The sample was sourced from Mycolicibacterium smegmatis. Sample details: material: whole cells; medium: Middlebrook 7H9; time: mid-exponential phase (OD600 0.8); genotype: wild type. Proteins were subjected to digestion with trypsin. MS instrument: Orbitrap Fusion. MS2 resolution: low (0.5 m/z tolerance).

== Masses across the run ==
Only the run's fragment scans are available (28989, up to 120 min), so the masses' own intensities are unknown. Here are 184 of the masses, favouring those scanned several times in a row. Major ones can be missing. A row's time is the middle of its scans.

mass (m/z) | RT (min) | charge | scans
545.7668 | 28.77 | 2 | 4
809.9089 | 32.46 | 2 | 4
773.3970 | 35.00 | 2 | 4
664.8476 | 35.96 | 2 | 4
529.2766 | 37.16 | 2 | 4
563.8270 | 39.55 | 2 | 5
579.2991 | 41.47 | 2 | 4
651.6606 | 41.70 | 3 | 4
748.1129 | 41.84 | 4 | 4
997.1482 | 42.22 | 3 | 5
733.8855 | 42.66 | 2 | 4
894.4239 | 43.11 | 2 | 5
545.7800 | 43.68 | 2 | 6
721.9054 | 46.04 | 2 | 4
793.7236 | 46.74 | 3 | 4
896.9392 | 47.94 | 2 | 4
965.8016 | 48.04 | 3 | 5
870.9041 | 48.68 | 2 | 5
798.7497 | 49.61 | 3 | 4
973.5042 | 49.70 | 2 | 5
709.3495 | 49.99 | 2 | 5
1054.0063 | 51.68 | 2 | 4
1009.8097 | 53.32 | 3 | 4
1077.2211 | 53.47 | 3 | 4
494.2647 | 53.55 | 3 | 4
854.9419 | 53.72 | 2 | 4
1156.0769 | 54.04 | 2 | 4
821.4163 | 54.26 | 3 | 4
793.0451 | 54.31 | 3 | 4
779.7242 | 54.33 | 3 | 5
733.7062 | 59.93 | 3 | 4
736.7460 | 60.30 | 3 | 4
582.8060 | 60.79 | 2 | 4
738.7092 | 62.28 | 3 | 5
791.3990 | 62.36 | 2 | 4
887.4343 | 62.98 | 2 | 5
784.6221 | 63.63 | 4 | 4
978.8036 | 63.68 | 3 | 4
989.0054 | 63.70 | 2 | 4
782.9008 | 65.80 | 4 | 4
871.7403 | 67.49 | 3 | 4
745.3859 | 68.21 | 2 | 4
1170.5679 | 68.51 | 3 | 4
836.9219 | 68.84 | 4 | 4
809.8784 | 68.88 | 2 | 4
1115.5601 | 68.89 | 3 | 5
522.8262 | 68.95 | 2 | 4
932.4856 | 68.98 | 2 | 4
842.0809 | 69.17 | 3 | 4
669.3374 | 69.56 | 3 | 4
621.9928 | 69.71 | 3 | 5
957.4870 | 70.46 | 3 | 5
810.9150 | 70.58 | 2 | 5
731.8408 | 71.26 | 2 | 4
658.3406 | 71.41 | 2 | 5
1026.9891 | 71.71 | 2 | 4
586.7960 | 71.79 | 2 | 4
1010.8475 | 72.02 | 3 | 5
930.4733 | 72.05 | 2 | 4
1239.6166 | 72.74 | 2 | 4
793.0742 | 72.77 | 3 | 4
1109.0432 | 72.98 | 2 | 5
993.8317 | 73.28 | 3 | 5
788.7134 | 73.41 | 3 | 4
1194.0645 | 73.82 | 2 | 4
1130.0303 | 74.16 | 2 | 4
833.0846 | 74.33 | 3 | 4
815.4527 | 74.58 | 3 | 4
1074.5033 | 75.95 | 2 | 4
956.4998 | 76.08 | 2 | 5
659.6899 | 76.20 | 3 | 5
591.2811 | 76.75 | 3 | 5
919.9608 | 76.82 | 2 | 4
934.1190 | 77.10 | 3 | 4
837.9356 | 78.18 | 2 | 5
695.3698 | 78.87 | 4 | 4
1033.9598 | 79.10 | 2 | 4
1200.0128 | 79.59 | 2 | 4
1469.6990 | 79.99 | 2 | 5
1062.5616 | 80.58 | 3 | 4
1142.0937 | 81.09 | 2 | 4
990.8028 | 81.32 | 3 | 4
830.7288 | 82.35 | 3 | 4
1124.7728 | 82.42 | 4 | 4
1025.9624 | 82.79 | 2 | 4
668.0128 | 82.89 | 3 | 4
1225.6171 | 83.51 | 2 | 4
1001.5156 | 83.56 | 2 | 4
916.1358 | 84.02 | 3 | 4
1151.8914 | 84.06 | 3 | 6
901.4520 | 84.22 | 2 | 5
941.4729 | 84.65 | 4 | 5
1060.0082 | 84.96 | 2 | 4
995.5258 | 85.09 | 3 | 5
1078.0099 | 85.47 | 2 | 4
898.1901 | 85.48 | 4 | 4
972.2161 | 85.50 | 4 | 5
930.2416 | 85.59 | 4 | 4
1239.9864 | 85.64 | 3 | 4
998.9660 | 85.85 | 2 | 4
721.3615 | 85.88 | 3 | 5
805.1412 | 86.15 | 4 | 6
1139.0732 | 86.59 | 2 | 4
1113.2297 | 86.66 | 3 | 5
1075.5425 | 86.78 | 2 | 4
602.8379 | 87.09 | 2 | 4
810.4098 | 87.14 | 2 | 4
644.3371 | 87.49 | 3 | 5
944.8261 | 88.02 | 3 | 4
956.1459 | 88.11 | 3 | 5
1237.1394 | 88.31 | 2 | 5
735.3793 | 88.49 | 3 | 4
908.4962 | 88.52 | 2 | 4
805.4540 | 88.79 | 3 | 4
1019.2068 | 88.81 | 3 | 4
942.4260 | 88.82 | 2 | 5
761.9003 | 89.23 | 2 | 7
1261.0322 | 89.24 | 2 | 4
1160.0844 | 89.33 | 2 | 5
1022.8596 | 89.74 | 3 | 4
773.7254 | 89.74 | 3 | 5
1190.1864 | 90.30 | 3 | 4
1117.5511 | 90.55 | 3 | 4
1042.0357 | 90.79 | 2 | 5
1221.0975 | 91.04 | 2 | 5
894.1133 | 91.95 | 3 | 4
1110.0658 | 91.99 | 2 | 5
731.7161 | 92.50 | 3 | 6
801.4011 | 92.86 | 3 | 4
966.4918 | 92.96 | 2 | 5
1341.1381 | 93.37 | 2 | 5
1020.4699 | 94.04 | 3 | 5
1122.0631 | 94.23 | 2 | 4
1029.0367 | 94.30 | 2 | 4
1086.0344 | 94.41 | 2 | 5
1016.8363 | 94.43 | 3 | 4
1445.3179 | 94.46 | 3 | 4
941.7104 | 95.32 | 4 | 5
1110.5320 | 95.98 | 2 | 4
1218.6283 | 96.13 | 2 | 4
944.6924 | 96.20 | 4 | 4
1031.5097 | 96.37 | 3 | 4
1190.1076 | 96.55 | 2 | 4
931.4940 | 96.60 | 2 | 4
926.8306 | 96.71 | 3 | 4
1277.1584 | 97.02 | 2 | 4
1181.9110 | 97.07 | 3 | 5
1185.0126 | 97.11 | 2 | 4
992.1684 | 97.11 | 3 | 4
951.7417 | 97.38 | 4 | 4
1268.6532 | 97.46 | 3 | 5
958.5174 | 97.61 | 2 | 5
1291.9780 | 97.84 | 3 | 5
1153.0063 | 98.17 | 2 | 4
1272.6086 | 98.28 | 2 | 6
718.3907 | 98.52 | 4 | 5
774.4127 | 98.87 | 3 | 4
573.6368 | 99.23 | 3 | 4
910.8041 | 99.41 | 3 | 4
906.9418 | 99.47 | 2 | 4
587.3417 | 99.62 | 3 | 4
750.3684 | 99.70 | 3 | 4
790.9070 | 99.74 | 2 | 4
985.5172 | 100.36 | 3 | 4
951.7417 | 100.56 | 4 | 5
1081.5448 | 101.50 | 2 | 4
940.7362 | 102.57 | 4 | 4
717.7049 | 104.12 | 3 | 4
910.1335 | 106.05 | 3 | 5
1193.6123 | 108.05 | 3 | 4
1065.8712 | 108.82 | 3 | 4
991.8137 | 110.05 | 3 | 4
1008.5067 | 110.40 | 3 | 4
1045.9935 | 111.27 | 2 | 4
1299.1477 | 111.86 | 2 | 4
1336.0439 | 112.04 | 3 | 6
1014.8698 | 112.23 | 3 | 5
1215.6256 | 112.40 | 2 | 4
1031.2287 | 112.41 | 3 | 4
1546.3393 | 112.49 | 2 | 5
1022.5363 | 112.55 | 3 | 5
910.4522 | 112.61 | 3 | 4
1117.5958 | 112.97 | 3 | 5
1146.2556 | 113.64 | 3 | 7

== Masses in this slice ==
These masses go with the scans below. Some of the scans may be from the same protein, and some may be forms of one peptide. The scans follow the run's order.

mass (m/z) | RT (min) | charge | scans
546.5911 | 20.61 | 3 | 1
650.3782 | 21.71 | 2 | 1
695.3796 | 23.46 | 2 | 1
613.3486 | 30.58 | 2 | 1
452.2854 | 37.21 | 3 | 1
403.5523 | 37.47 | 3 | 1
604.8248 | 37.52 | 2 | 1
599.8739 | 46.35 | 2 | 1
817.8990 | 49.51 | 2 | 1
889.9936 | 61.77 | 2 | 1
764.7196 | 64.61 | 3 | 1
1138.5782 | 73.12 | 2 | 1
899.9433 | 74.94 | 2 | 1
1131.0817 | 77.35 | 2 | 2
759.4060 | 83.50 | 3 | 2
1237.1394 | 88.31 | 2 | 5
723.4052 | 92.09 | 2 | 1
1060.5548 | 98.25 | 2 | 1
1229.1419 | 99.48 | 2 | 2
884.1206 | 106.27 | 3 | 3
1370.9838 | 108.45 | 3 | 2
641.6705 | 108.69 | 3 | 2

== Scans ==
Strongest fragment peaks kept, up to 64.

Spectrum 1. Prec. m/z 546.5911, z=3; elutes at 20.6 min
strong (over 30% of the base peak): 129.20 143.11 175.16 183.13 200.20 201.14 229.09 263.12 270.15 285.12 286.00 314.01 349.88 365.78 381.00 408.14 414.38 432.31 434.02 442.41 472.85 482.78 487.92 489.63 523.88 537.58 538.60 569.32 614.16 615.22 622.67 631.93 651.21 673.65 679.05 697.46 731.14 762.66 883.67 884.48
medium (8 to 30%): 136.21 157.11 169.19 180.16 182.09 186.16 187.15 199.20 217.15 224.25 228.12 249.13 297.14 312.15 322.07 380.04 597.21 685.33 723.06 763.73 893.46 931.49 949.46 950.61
Peak identities:
- y1, 175.16
- y4, 432.31
- y5, 569.32
- y6, 697.46
- y8, 883.67
- y8^2, 442.41
- y9^2, 523.88
- y11^2, 631.93
- b2, 229.09
- y1-H2O, 157.11
- y2-H2O, 228.12
- a2, 201.14
- Y immonium, 136.21
- y8 iso1, 884.48
First choice: IDM[Oxidation]SEYGEKHSVAR (99%)

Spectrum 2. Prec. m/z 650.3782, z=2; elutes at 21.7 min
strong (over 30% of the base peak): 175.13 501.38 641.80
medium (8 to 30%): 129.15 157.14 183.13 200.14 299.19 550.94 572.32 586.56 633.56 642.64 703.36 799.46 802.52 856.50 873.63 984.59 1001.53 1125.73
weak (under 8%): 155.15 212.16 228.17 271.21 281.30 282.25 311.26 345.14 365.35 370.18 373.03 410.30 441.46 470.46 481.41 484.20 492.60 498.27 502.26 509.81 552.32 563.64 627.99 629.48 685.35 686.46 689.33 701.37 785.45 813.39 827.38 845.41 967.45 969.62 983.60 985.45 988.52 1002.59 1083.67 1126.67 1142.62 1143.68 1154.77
Peak identities:
- y1, 175.13
- y4, 501.38
- y6, 703.36
- y7, 802.52
- y8, 873.63
- y9, 1001.53
- y10^2, 550.94
- y11^2, 586.56
- b2, 200.14
- b3, 299.19
- b5, 498.27
- b8, 799.46
- b10, 969.62
- b11, 1125.73
- y1-H2O, 157.14
- y6-H2O, 685.35
- y6-NH3, 686.46
- y7-NH3, 785.45
- y8-NH3, 856.50
- y9-H2O, 983.60
- y9-NH3, 984.59
- y10-NH3, 1083.67
- b2-NH3, 183.13
- b3-H2O, 281.30
- b4-NH3, 410.30
- b5-NH3, 481.41
- a3, 271.21
- a5, 470.46
- precursor-H2O^2, 641.80
- y4 iso1, 502.26
- y9-NH3 iso1, 985.45
- y9 iso1, 1002.59
- b11 iso1, 1126.67
First choice: KAVQAVSDAVRR (99%)

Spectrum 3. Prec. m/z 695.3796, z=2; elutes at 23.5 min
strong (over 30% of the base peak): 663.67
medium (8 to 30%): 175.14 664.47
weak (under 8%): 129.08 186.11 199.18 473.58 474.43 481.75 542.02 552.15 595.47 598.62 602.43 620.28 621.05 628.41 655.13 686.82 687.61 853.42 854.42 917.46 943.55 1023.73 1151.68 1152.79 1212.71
Peak identities:
- y1, 175.14
- y4, 473.58
- y5, 602.43
- b7, 917.46
- a2, 199.18
- y4 iso1, 474.43
First choice: LLRM[Oxidation]EEELGKR (90%)

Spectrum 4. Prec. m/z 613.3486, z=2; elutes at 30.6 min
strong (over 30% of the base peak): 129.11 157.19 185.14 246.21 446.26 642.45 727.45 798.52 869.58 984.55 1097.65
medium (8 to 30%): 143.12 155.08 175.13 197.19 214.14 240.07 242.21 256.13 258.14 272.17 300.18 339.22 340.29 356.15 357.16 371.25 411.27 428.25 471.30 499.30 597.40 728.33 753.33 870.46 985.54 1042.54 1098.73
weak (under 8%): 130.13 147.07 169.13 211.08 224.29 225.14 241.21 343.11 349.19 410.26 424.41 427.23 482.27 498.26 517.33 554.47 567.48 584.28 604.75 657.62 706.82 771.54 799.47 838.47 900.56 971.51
Peak identities:
- y1, 175.13
- y2, 246.21
- y4, 446.26
- y5, 517.33
- y7, 727.45
- y8, 798.52
- y9, 869.58
- y10, 984.55
- y11, 1097.65
- b2, 242.21
- b3, 357.16
- b4, 428.25
- b5, 499.30
- y1-H2O, 157.19
- y6-NH3, 597.40
- b2-H2O, 224.29
- b2-NH3, 225.14
- b3-H2O, 339.22
- b4-H2O, 410.26
- b4-NH3, 411.27
- b5-NH3, 482.27
- a2, 214.14
- a5, 471.30
- y7 iso1, 728.33
- y8 iso1, 799.47
- y9 iso1, 870.46
- y10 iso1, 985.54
- y11 iso1, 1098.73
First choice: KLDAALPAAEAR (99%)

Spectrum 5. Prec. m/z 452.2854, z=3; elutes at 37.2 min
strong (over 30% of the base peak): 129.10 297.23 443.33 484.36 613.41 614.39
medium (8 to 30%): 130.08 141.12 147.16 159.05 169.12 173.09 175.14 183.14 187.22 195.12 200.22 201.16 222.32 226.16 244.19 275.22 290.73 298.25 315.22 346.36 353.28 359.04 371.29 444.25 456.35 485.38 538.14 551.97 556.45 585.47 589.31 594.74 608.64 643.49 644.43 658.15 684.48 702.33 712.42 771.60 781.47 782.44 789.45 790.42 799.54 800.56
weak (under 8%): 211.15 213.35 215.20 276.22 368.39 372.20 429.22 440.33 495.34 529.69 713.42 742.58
Peak identities:
- y1, 147.16
- y2, 275.22
- y3, 346.36
- y4, 443.33
- y4^2, 222.32
- y5, 556.45
- y6, 643.49
- y6^3, 215.20
- y7, 742.58
- b3, 371.29
- b4, 484.36
- b5, 613.41
- b6, 712.42
- b7, 799.54
- b3-H2O, 353.28
- b7-H2O, 781.47
- y1-H2O or a1, 129.10
- b3 iso1, 372.20
- y4 iso1, 444.25
- b4 iso1, 485.38
- b5 iso1, 614.39
- y6 iso1, 644.43
- b6 iso1, 713.42
- b7-H2O iso1, 782.44
- b7 iso1, 800.56
First choice: RLTLEVSLPAKK (99%)

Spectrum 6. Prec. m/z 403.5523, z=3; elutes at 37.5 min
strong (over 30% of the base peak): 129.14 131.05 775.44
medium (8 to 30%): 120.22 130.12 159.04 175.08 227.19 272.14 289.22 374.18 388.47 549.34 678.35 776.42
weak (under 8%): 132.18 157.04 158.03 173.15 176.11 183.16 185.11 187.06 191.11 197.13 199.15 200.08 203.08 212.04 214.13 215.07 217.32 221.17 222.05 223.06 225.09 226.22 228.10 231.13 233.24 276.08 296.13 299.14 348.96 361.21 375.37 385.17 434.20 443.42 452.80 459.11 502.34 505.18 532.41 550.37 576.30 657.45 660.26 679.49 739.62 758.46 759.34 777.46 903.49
Peak identities:
- y1, 175.08
- y2, 289.22
- y4, 549.34
- y5, 678.35
- y6, 775.44
- y6^2, 388.47
- b2, 159.04
- b4, 434.20
- y2-NH3, 272.14
- a2, 131.05
- F immonium, 120.22
- y4 iso1, 550.37
- y5 iso1, 679.49
- y6 iso1, 776.42
First choice: SAFKPEFINR (99%)

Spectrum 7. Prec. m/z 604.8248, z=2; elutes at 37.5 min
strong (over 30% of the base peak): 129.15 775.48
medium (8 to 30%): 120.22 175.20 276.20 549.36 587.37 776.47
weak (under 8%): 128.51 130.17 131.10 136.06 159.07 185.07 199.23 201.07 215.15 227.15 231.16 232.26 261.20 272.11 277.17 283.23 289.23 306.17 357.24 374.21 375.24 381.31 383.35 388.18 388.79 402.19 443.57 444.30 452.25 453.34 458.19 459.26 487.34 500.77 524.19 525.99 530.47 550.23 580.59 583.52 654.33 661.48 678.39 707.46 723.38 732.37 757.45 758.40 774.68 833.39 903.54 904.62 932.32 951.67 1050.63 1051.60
The same neutral mass as scan 6, at another charge and at about the same time. The peaks in common include that scan's b2, y1, y4, y5, y6 and y6^2.
Peak identities:
- y1, 175.20
- y3, 402.19
- y4, 549.36
- y5, 678.39
- y6, 775.48
- y6^2, 388.18
- y8, 1050.63
- y8^2, 525.99
- b2, 159.07
- b3, 306.17
- y2-NH3, 272.11
- y6-H2O, 757.45
- y6-NH3, 758.40
- a2, 131.10
- F immonium, 120.22
- y4 iso1, 550.23
- y6 iso1, 776.47
- y8 iso1, 1051.60
First choice: SAFKPEFINR (99%)

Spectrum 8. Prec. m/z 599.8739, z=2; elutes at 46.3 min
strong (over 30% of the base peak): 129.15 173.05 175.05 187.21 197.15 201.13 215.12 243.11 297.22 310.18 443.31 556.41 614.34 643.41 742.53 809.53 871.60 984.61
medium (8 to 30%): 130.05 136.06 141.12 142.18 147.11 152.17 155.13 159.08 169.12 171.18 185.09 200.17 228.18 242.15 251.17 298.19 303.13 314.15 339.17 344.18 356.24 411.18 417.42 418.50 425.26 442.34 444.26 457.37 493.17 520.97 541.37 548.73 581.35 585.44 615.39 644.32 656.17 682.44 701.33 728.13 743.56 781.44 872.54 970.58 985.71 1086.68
Against scan 5, the neutral mass is about 156.10 Da lighter. Recurring here: scan 5's y1, y4, y5, y6 and y7. Shifted by that mass: that scan's b3 to 215.12 (b2 here), b5 to 457.37 (b4 here).
Peak identities:
- y1, 147.11
- y4, 443.31
- y5, 556.41
- y6, 643.41
- y7, 742.53
- y8, 871.60
- y9, 984.61
- b2, 215.12
- b4, 457.37
- y1-H2O, 129.15
- y4-H2O, 425.26
- b2-H2O, 197.15
- b3-H2O, 310.18
- a2, 187.21
- y4 iso1, 444.26
- y6 iso1, 644.32
- y7 iso1, 743.56
- y8 iso1, 872.54
- y9 iso1, 985.71
First choice: LTLEVSLPAKK (99%)

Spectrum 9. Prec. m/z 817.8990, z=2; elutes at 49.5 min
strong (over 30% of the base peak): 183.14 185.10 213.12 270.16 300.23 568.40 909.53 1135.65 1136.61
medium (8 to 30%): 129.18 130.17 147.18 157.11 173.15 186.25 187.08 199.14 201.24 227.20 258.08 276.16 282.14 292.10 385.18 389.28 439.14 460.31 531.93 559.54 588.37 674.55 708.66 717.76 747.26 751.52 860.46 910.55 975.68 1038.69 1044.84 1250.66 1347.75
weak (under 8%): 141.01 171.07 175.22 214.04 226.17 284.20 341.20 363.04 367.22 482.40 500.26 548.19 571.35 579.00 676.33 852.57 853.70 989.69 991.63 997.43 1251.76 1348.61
Peak identities:
- y1, 147.18
- y2, 276.16
- y3, 389.28
- y4, 460.31
- y5, 588.37
- y6, 751.52
- y7, 852.57
- y8, 909.53
- y9, 1038.69
- y10, 1135.65
- y10^2, 568.40
- y11, 1250.66
- y12, 1347.75
- y12^2, 674.55
- b2, 201.24
- b4, 385.18
- b5, 500.26
- y1-H2O, 129.18
- y5-NH3, 571.35
- y10-H2O^2, 559.54
- b2-H2O, 183.14
- b3-H2O, 270.16
- b4-H2O, 367.22
- b5-H2O, 482.40
- a2, 173.15
- y8 iso1, 910.55
- y10 iso1, 1136.61
- y11 iso1, 1251.76
- y12 iso1, 1348.61
First choice: VTSPDPEGTYQALEK (99%)

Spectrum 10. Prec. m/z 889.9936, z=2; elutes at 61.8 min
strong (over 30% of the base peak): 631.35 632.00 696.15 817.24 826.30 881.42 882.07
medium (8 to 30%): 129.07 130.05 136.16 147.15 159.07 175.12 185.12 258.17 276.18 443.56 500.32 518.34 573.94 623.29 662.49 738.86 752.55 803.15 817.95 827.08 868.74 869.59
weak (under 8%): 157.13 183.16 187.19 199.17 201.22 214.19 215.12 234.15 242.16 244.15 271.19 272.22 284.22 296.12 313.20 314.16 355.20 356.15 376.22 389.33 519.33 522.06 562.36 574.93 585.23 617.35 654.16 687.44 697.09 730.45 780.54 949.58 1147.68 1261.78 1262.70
Peak identities:
- y1, 147.15
- y2, 276.18
- y3, 389.33
- y4, 518.34
- y6, 780.54
- b2, 313.20
- b9^2, 573.94
- b10, 1261.78
- b10^2, 631.35
- b11^2, 696.15
- b12^2, 752.55
- b13^2, 817.24
- y2-H2O, 258.17
- y13-H2O^2, 803.15
- b2-NH3, 296.12
- b7-NH3, 869.59
- a1 or y1-H2O, 129.07
- y4-H2O or b8^2, 500.32
- precursor-H2O^2, 881.42
- Y immonium, 136.16
- y4 iso1, 519.33
- b10 iso1, 1262.70
First choice: RRPYTVILFDEIEK (99%)

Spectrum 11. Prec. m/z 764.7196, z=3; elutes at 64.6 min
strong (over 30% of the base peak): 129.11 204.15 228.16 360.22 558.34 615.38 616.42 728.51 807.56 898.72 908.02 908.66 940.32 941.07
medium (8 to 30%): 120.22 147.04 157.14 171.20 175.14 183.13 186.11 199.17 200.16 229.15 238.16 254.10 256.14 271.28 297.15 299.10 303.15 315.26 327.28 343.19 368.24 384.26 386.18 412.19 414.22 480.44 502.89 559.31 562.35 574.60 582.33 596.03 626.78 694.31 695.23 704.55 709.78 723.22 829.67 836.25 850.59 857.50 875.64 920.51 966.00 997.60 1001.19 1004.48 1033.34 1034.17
Peak identities:
- y1, 147.04
- y2, 204.15
- y3, 303.15
- y4, 360.22
- y6, 558.34
- y7, 615.38
- y8, 728.51
- y9, 875.64
- y18^2, 940.32
- y19^2, 997.60
- y20^2, 1033.34
- b2, 129.11
- b3, 228.16
- b4, 299.10
- b5, 414.22
- b12^2, 562.35
- y2-H2O, 186.11
- y4-NH3, 343.19
- y9-H2O, 857.50
- a5, 386.18
- F immonium, 120.22
- y6 iso1, 559.31
- y7 iso1, 616.42
First choice: AGVADPNRPTGSFM[Oxidation]FLGPTGVGK (99%)

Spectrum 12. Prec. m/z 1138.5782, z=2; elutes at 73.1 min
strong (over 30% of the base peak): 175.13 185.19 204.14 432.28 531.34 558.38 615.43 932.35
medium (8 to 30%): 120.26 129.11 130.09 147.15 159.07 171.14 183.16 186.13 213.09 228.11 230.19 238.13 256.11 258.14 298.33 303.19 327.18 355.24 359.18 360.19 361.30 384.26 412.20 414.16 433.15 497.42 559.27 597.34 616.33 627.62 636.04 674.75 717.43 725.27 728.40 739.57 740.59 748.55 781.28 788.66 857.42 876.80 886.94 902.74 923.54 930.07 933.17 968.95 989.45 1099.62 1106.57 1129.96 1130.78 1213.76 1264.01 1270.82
Against scan 11, the neutral mass is about 16.00 Da lighter. Shared peaks include that scan's b5, y1, y2, y3, y4, y6, y7 and y8. Moved by the same mass, divided by the ion's charge: that scan's y18^2 to 932.35.
Peak identities:
- y1, 147.15
- y2, 204.14
- y3, 303.19
- y4, 360.19
- y6, 558.38
- y7, 615.43
- y8, 728.40
- y15^2, 748.55
- y18^2, 932.35
- b2, 129.11
- b3, 228.11
- b5, 414.16
- b8, 781.28
- b12-NH3, 1106.57
- a7 or y7-H2O, 597.34
- y19^2 or y10-NH3, 989.45
- y6 iso1, 559.27
- y7 iso1, 616.33
First choice: AGVADPNRPTGSFMFLGPTGVGK (99%)

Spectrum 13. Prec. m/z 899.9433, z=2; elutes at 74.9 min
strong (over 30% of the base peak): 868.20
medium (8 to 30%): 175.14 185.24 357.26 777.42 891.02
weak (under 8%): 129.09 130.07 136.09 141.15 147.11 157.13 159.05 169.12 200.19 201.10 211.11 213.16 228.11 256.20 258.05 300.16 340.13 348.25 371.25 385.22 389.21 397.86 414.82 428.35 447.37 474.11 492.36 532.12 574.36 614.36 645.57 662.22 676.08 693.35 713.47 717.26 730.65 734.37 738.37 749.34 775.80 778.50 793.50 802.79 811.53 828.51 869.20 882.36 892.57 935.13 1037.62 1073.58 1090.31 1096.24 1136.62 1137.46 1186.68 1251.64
Peak identities:
- y1, 175.14
- y4, 492.36
- y6, 777.42
- y7, 892.57
- b2, 185.24
- b4, 385.22
- y9-H2O, 1136.62
- y9-NH3, 1137.46
- a3, 228.11
- a4, 357.26
- precursor-H2O^2, 891.02
- y6 iso1, 778.50
First choice: ALAEFLFDDERAM[Oxidation]VR (99%)

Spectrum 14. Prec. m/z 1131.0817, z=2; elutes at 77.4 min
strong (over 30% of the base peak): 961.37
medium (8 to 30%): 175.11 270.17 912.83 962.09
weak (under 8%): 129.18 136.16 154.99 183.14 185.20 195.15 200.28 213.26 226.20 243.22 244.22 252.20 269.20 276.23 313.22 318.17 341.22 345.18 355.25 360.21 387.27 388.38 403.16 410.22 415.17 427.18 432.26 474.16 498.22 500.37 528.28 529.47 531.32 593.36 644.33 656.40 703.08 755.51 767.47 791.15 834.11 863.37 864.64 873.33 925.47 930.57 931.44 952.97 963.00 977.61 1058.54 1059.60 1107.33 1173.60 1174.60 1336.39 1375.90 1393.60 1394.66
Peak identities:
- y1, 175.11
- y3, 345.18
- y4, 474.16
- y8, 873.33
- y9, 930.57
- y10, 1058.54
- y11, 1173.60
- y13, 1393.60
- y17^2, 912.83
- y18^2, 961.37
- b2, 213.26
- b3, 270.17
- b4, 341.22
- b8, 755.51
- b10, 925.47
- b2-H2O, 195.15
- b3-H2O, 252.20
- a2, 185.20
- a4, 313.22
- a5, 410.22
- Y immonium, 136.16
- y9 iso1, 931.44
- y10 iso1, 1059.60
- y11 iso1, 1174.60
First choice: LVGAPPGYIGYDQGGQLTEAVR (99%)

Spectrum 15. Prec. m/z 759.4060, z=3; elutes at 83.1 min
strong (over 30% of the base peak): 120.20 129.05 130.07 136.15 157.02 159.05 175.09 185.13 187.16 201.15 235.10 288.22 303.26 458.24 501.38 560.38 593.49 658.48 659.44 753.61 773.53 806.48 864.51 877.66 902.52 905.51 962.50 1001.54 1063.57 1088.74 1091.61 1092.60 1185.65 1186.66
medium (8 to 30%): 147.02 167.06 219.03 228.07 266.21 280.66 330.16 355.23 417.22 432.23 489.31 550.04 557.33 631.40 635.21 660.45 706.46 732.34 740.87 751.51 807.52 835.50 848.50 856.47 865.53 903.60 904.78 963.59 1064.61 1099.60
Peak identities:
- y1, 175.09
- y2, 288.22
- y3^2, 201.15
- y4, 458.24
- y5, 557.33
- y6, 658.48
- y7, 773.53
- y8, 902.52
- y9, 1001.54
- y9^2, 501.38
- y10, 1088.74
- y11, 1185.65
- y11^2, 593.49
- b3, 432.23
- b4, 560.38
- b4^2, 280.66
- b5, 659.44
- b6, 806.48
- b7, 905.51
- b8, 962.50
- b9, 1091.61
- a5, 631.40
- b5^2 or y6^2, 330.16
- precursor-H2O^3, 753.61
- F immonium, 120.20
- b5 iso1, 660.45
- b6 iso1, 807.52
- y8 iso1, 903.60
- b8 iso1, 963.59
- b9 iso1, 1092.60
- y11 iso1, 1186.66
First choice: RFQQVFVGEPSVEDTVGILR (99%)

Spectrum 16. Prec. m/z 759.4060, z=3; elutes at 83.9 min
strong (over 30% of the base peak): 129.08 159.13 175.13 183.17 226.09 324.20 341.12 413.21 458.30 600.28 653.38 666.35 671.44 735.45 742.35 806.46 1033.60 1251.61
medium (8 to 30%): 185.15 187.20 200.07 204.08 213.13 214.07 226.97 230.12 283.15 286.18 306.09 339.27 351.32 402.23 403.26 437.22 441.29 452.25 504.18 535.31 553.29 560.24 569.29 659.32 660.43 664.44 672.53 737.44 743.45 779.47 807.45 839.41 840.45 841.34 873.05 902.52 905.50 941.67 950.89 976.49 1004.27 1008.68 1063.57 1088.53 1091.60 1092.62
The same precursor as scan 15. The peaks in common include scan 15's b5, b6, b7, b9, y1, y4, y8 and y10.
Peak identities:
- y1, 175.13
- y4, 458.30
- y8, 902.52
- y10, 1088.53
- b4, 560.24
- b5, 659.32
- b6, 806.46
- b7, 905.50
- b9, 1091.60
- y4-NH3, 441.29
- b2-H2O, 286.18
- a1, 129.08
- a9, 1063.57
- b6 iso1, 807.45
- b9 iso1, 1092.62
First choice: RFQQVFVGEPSVEDTVGILR (90%)

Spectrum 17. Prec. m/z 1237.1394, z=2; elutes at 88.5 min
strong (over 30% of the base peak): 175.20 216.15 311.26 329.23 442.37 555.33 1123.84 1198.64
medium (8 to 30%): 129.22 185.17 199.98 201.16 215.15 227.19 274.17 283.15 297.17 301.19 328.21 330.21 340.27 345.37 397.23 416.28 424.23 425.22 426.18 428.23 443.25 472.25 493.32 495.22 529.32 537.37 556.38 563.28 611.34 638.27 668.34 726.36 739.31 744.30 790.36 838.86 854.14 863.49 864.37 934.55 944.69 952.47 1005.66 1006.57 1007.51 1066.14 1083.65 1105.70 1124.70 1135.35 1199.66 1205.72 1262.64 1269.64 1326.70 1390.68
Peak identities:
- y1, 175.20
- y2, 274.17
- y3, 345.37
- y4, 416.28
- y5, 563.28
- y7, 790.36
- y11, 1205.72
- y12, 1262.64
- y14, 1390.68
- b2, 216.15
- b3, 329.23
- b4, 442.37
- b5, 555.33
- b6, 668.34
- b10, 1083.65
- y3-NH3, 328.21
- b3-H2O, 311.26
- b4-H2O, 424.23
- b5-H2O, 537.37
- a3, 301.19
- b4 iso1, 443.25
- b5 iso1, 556.38
First choice: NTILILTSNLGAGGNEDQVM[Oxidation]AAVR (99%)

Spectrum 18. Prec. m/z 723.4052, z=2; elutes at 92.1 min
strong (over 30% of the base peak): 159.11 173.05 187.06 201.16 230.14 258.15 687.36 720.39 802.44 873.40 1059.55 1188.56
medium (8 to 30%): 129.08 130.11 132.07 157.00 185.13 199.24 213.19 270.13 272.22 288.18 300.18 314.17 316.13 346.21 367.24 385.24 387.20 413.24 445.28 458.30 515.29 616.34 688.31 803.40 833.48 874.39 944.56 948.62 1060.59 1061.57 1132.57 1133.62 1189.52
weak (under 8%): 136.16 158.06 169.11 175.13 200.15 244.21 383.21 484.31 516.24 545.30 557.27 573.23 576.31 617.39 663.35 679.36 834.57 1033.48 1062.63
Peak identities:
- y4, 346.21
- y5, 445.28
- y6, 576.31
- y7, 663.35
- y8, 720.39
- y9, 833.48
- y10, 948.62
- y11, 1061.57
- y12, 1132.57
- b2, 201.16
- b3, 314.17
- b4, 385.24
- y1-H2O, 129.08
- y1-NH3, 130.11
- y3-NH3, 258.15
- b4-H2O, 367.24
- a2, 173.05
- y9 iso1, 834.57
- y11 iso1, 1062.63
- y12 iso1, 1133.62
First choice: TVIALDLGSMVAGAK (99%)

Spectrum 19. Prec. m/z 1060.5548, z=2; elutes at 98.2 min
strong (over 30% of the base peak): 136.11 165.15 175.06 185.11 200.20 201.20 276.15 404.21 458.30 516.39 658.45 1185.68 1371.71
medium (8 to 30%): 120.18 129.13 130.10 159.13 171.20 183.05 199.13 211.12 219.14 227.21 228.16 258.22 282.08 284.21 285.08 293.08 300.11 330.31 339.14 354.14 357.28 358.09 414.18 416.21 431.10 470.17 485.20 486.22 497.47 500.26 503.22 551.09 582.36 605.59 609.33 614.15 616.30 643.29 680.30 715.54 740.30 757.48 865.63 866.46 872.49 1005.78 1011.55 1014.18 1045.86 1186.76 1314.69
Relative to scan 15, the neutral mass is about 156.10 Da lighter. Recurring here: scan 15's y1, y4, y6 and y11. Moved by the same mass: that scan's b3 to 276.15 (b2 here), b4 to 404.21 (b3 here), b5 to 503.22 (b4 here).
Peak identities:
- y1, 175.06
- y4, 458.30
- y6, 658.45
- y11, 1185.68
- y12, 1314.69
- y13, 1371.71
- b2, 276.15
- b3, 404.21
- b4, 503.22
- b2-H2O, 258.22
- b4-H2O, 485.20
- y11 iso1, 1186.76
First choice: FQQVFVGEPSVEDTVGILR (98%)

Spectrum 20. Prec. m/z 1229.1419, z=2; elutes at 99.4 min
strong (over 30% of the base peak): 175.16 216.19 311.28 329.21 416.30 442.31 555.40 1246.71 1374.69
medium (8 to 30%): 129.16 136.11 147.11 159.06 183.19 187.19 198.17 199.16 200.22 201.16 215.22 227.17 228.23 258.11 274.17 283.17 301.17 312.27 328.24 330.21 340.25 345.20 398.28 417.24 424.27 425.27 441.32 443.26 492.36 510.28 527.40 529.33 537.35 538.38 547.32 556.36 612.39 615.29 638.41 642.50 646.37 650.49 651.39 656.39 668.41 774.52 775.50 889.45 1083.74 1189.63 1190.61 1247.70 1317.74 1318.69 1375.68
Against scan 17, this peptide measures about 15.99 Da lighter. Recurring here: that scan's b4, b5, b6, b10, y1, y2, y3 and y4. Shifted by that mass: that scan's y5 to 547.32, y7 to 774.52, y11 to 1189.63, y12 to 1246.71, y14 to 1374.69.
Peak identities:
- y1, 175.16
- y2, 274.17
- y3, 345.20
- y4, 416.30
- y5, 547.32
- y6, 646.37
- y7, 774.52
- y8, 889.45
- y11, 1189.63
- y12, 1246.71
- y13, 1317.74
- y14, 1374.69
- b2, 216.19
- b3, 329.21
- b4, 442.31
- b5, 555.40
- b6, 668.41
- b10, 1083.74
- y3-NH3, 328.24
- y4-H2O, 398.28
- y5-H2O, 529.33
- b2-H2O, 198.17
- b3-H2O, 311.28
- b4-H2O, 424.27
- b5-H2O, 537.35
- b6-H2O, 650.49
- b6-NH3, 651.39
- a3, 301.17
- a5, 527.40
- b4 iso1, 443.26
- b5 iso1, 556.36
- y7 iso1, 775.50
- y11 iso1, 1190.61
- y12 iso1, 1247.70
- y13 iso1, 1318.69
- y14 iso1, 1375.68
First choice: NTILILTSNLGAGGNEDQVMAAVR (99%)

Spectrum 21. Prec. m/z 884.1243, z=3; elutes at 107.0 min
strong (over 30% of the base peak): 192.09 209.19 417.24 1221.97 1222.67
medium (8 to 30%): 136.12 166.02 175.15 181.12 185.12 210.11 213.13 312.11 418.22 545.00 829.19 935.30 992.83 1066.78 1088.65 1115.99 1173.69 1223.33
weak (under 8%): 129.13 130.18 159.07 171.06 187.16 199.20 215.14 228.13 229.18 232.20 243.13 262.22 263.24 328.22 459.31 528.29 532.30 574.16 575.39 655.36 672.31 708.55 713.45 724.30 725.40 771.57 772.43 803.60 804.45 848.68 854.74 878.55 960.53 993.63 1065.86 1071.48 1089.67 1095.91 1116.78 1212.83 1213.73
Peak identities:
- y1, 175.15
- y2, 232.20
- y4, 417.24
- y5, 532.30
- y10, 1088.65
- y10^2, 545.00
- y13^2, 708.55
- y14^2, 772.43
- y15^2, 829.19
- y17^2, 935.30
- y18^2, 992.83
- y20^2, 1115.99
- y22^2, 1221.97
- b2, 209.19
- y2-NH3, 215.14
- a2, 181.12
- y4 iso1, 418.22
First choice: AHPDVFDVLLQVLDEGRLTDGQGR (99%)

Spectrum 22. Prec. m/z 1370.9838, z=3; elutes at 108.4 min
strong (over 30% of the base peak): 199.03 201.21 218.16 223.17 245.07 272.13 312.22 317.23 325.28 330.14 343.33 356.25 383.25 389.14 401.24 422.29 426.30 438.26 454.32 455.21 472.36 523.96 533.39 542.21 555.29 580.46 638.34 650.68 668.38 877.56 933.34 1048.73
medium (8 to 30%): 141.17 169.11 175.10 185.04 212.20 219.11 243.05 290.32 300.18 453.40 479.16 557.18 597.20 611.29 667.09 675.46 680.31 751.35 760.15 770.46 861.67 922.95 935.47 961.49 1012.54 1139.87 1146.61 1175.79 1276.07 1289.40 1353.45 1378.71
Peak identities:
- y2, 218.16
- y3, 317.23
- y5, 533.39
- y9, 877.56
- y12, 1146.61
- y18^2, 922.95
- b3, 330.14
- b4, 401.24
- b5, 472.36
- y3-NH3, 300.18
- b4-H2O, 383.25
- b7-H2O, 668.38
First choice: ESLAAITTAQNLATEMDDEYVSTEHLMVGLATGDSEVAK (90%)

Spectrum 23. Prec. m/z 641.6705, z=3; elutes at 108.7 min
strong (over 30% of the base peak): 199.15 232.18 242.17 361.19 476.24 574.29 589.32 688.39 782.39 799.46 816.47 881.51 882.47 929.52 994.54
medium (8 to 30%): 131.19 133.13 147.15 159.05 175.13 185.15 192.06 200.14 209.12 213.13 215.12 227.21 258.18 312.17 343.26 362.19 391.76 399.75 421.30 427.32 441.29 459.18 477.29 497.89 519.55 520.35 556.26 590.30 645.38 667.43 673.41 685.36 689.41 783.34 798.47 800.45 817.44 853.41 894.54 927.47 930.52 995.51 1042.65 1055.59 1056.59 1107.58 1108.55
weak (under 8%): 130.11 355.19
Relative to scan 21, this peptide measures about 727.36 Da lighter. Shared peaks include scan 21's b2, y1 and y2. Shifted by that mass: that scan's y10 to 361.19 (y3 here).
Peak identities:
- y1, 175.13
- y2, 232.18
- y3, 361.19
- y4, 476.24
- y5, 589.32
- y6, 688.39
- y7, 816.47
- y8, 929.52
- y9, 1042.65
- b2, 209.12
- b4, 421.30
- b5, 520.35
- b6, 667.43
- b7, 782.39
- b7^2, 391.76
- b8, 881.51
- b8^2, 441.29
- b9, 994.54
- b9^2, 497.89
- b10, 1107.58
- y2-NH3, 215.12
- y4-NH3, 459.18
- y7-H2O, 798.47
- y7-NH3, 799.46
- y3 iso1, 362.19
- y4 iso1, 477.29
- y5 iso1, 590.30
- y6 iso1, 689.41
- b7 iso1, 783.34
- y7-NH3 iso1, 800.45
- y7 iso1, 817.44
- b8 iso1, 882.47
- y8 iso1, 930.52
- b9 iso1, 995.51
- b10 iso1, 1108.55
First choice: AHPDVFDVLLQVLDEGR (99%)

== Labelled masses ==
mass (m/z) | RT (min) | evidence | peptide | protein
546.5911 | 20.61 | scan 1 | IDM[Oxidation]SEYGEKHSVAR | clpB
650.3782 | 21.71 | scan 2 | KAVQAVSDAVRR | clpB
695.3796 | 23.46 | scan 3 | LLRM[Oxidation]EEELGKR | clpB
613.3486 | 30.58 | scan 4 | KLDAALPAAEAR | clpB
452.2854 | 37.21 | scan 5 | RLTLEVSLPAKK | clpB
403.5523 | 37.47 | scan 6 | SAFKPEFINR | clpB
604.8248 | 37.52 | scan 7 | SAFKPEFINR | clpB
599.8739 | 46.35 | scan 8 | LTLEVSLPAKK | clpB
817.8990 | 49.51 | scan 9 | VTSPDPEGTYQALEK | clpB
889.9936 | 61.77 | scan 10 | RRPYTVILFDEIEK | clpB
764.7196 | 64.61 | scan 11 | AGVADPNRPTGSFM[Oxidation]FLGPTGVGK | clpB
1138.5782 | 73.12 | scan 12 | AGVADPNRPTGSFMFLGPTGVGK | clpB
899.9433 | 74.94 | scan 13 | ALAEFLFDDERAM[Oxidation]VR | clpB
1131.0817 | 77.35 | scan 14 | LVGAPPGYIGYDQGGQLTEAVR | clpB
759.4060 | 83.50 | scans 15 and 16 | RFQQVFVGEPSVEDTVGILR | clpB
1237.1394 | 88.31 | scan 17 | NTILILTSNLGAGGNEDQVM[Oxidation]AAVR | clpB
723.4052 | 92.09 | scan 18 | TVIALDLGSMVAGAK | clpB
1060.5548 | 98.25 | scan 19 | FQQVFVGEPSVEDTVGILR | clpB
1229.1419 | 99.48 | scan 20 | NTILILTSNLGAGGNEDQVMAAVR | clpB
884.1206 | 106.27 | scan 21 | AHPDVFDVLLQVLDEGRLTDGQGR | clpB
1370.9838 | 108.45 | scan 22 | ESLAAITTAQNLATEMDDEYVSTEHLMVGLATGDSEVAK | clpB
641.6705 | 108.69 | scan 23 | AHPDVFDVLLQVLDEGR | clpB

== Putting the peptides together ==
- Scans 1, 2, 3, 4, 5, 6, 7, 8, 9, 10, 11, 12, 13, 14, 15, 16, 17, 18, 19, 20, 21, 22 and 23: 19 peptides of Chaperone protein ClpB (clpB, I7G296). These scans cover residues 86-124, 149-163, 236-250, 333-352, 513-524, 561-571, 577-588, 591-613, 619-707, 713-746 and 780-791 of its 848 residues.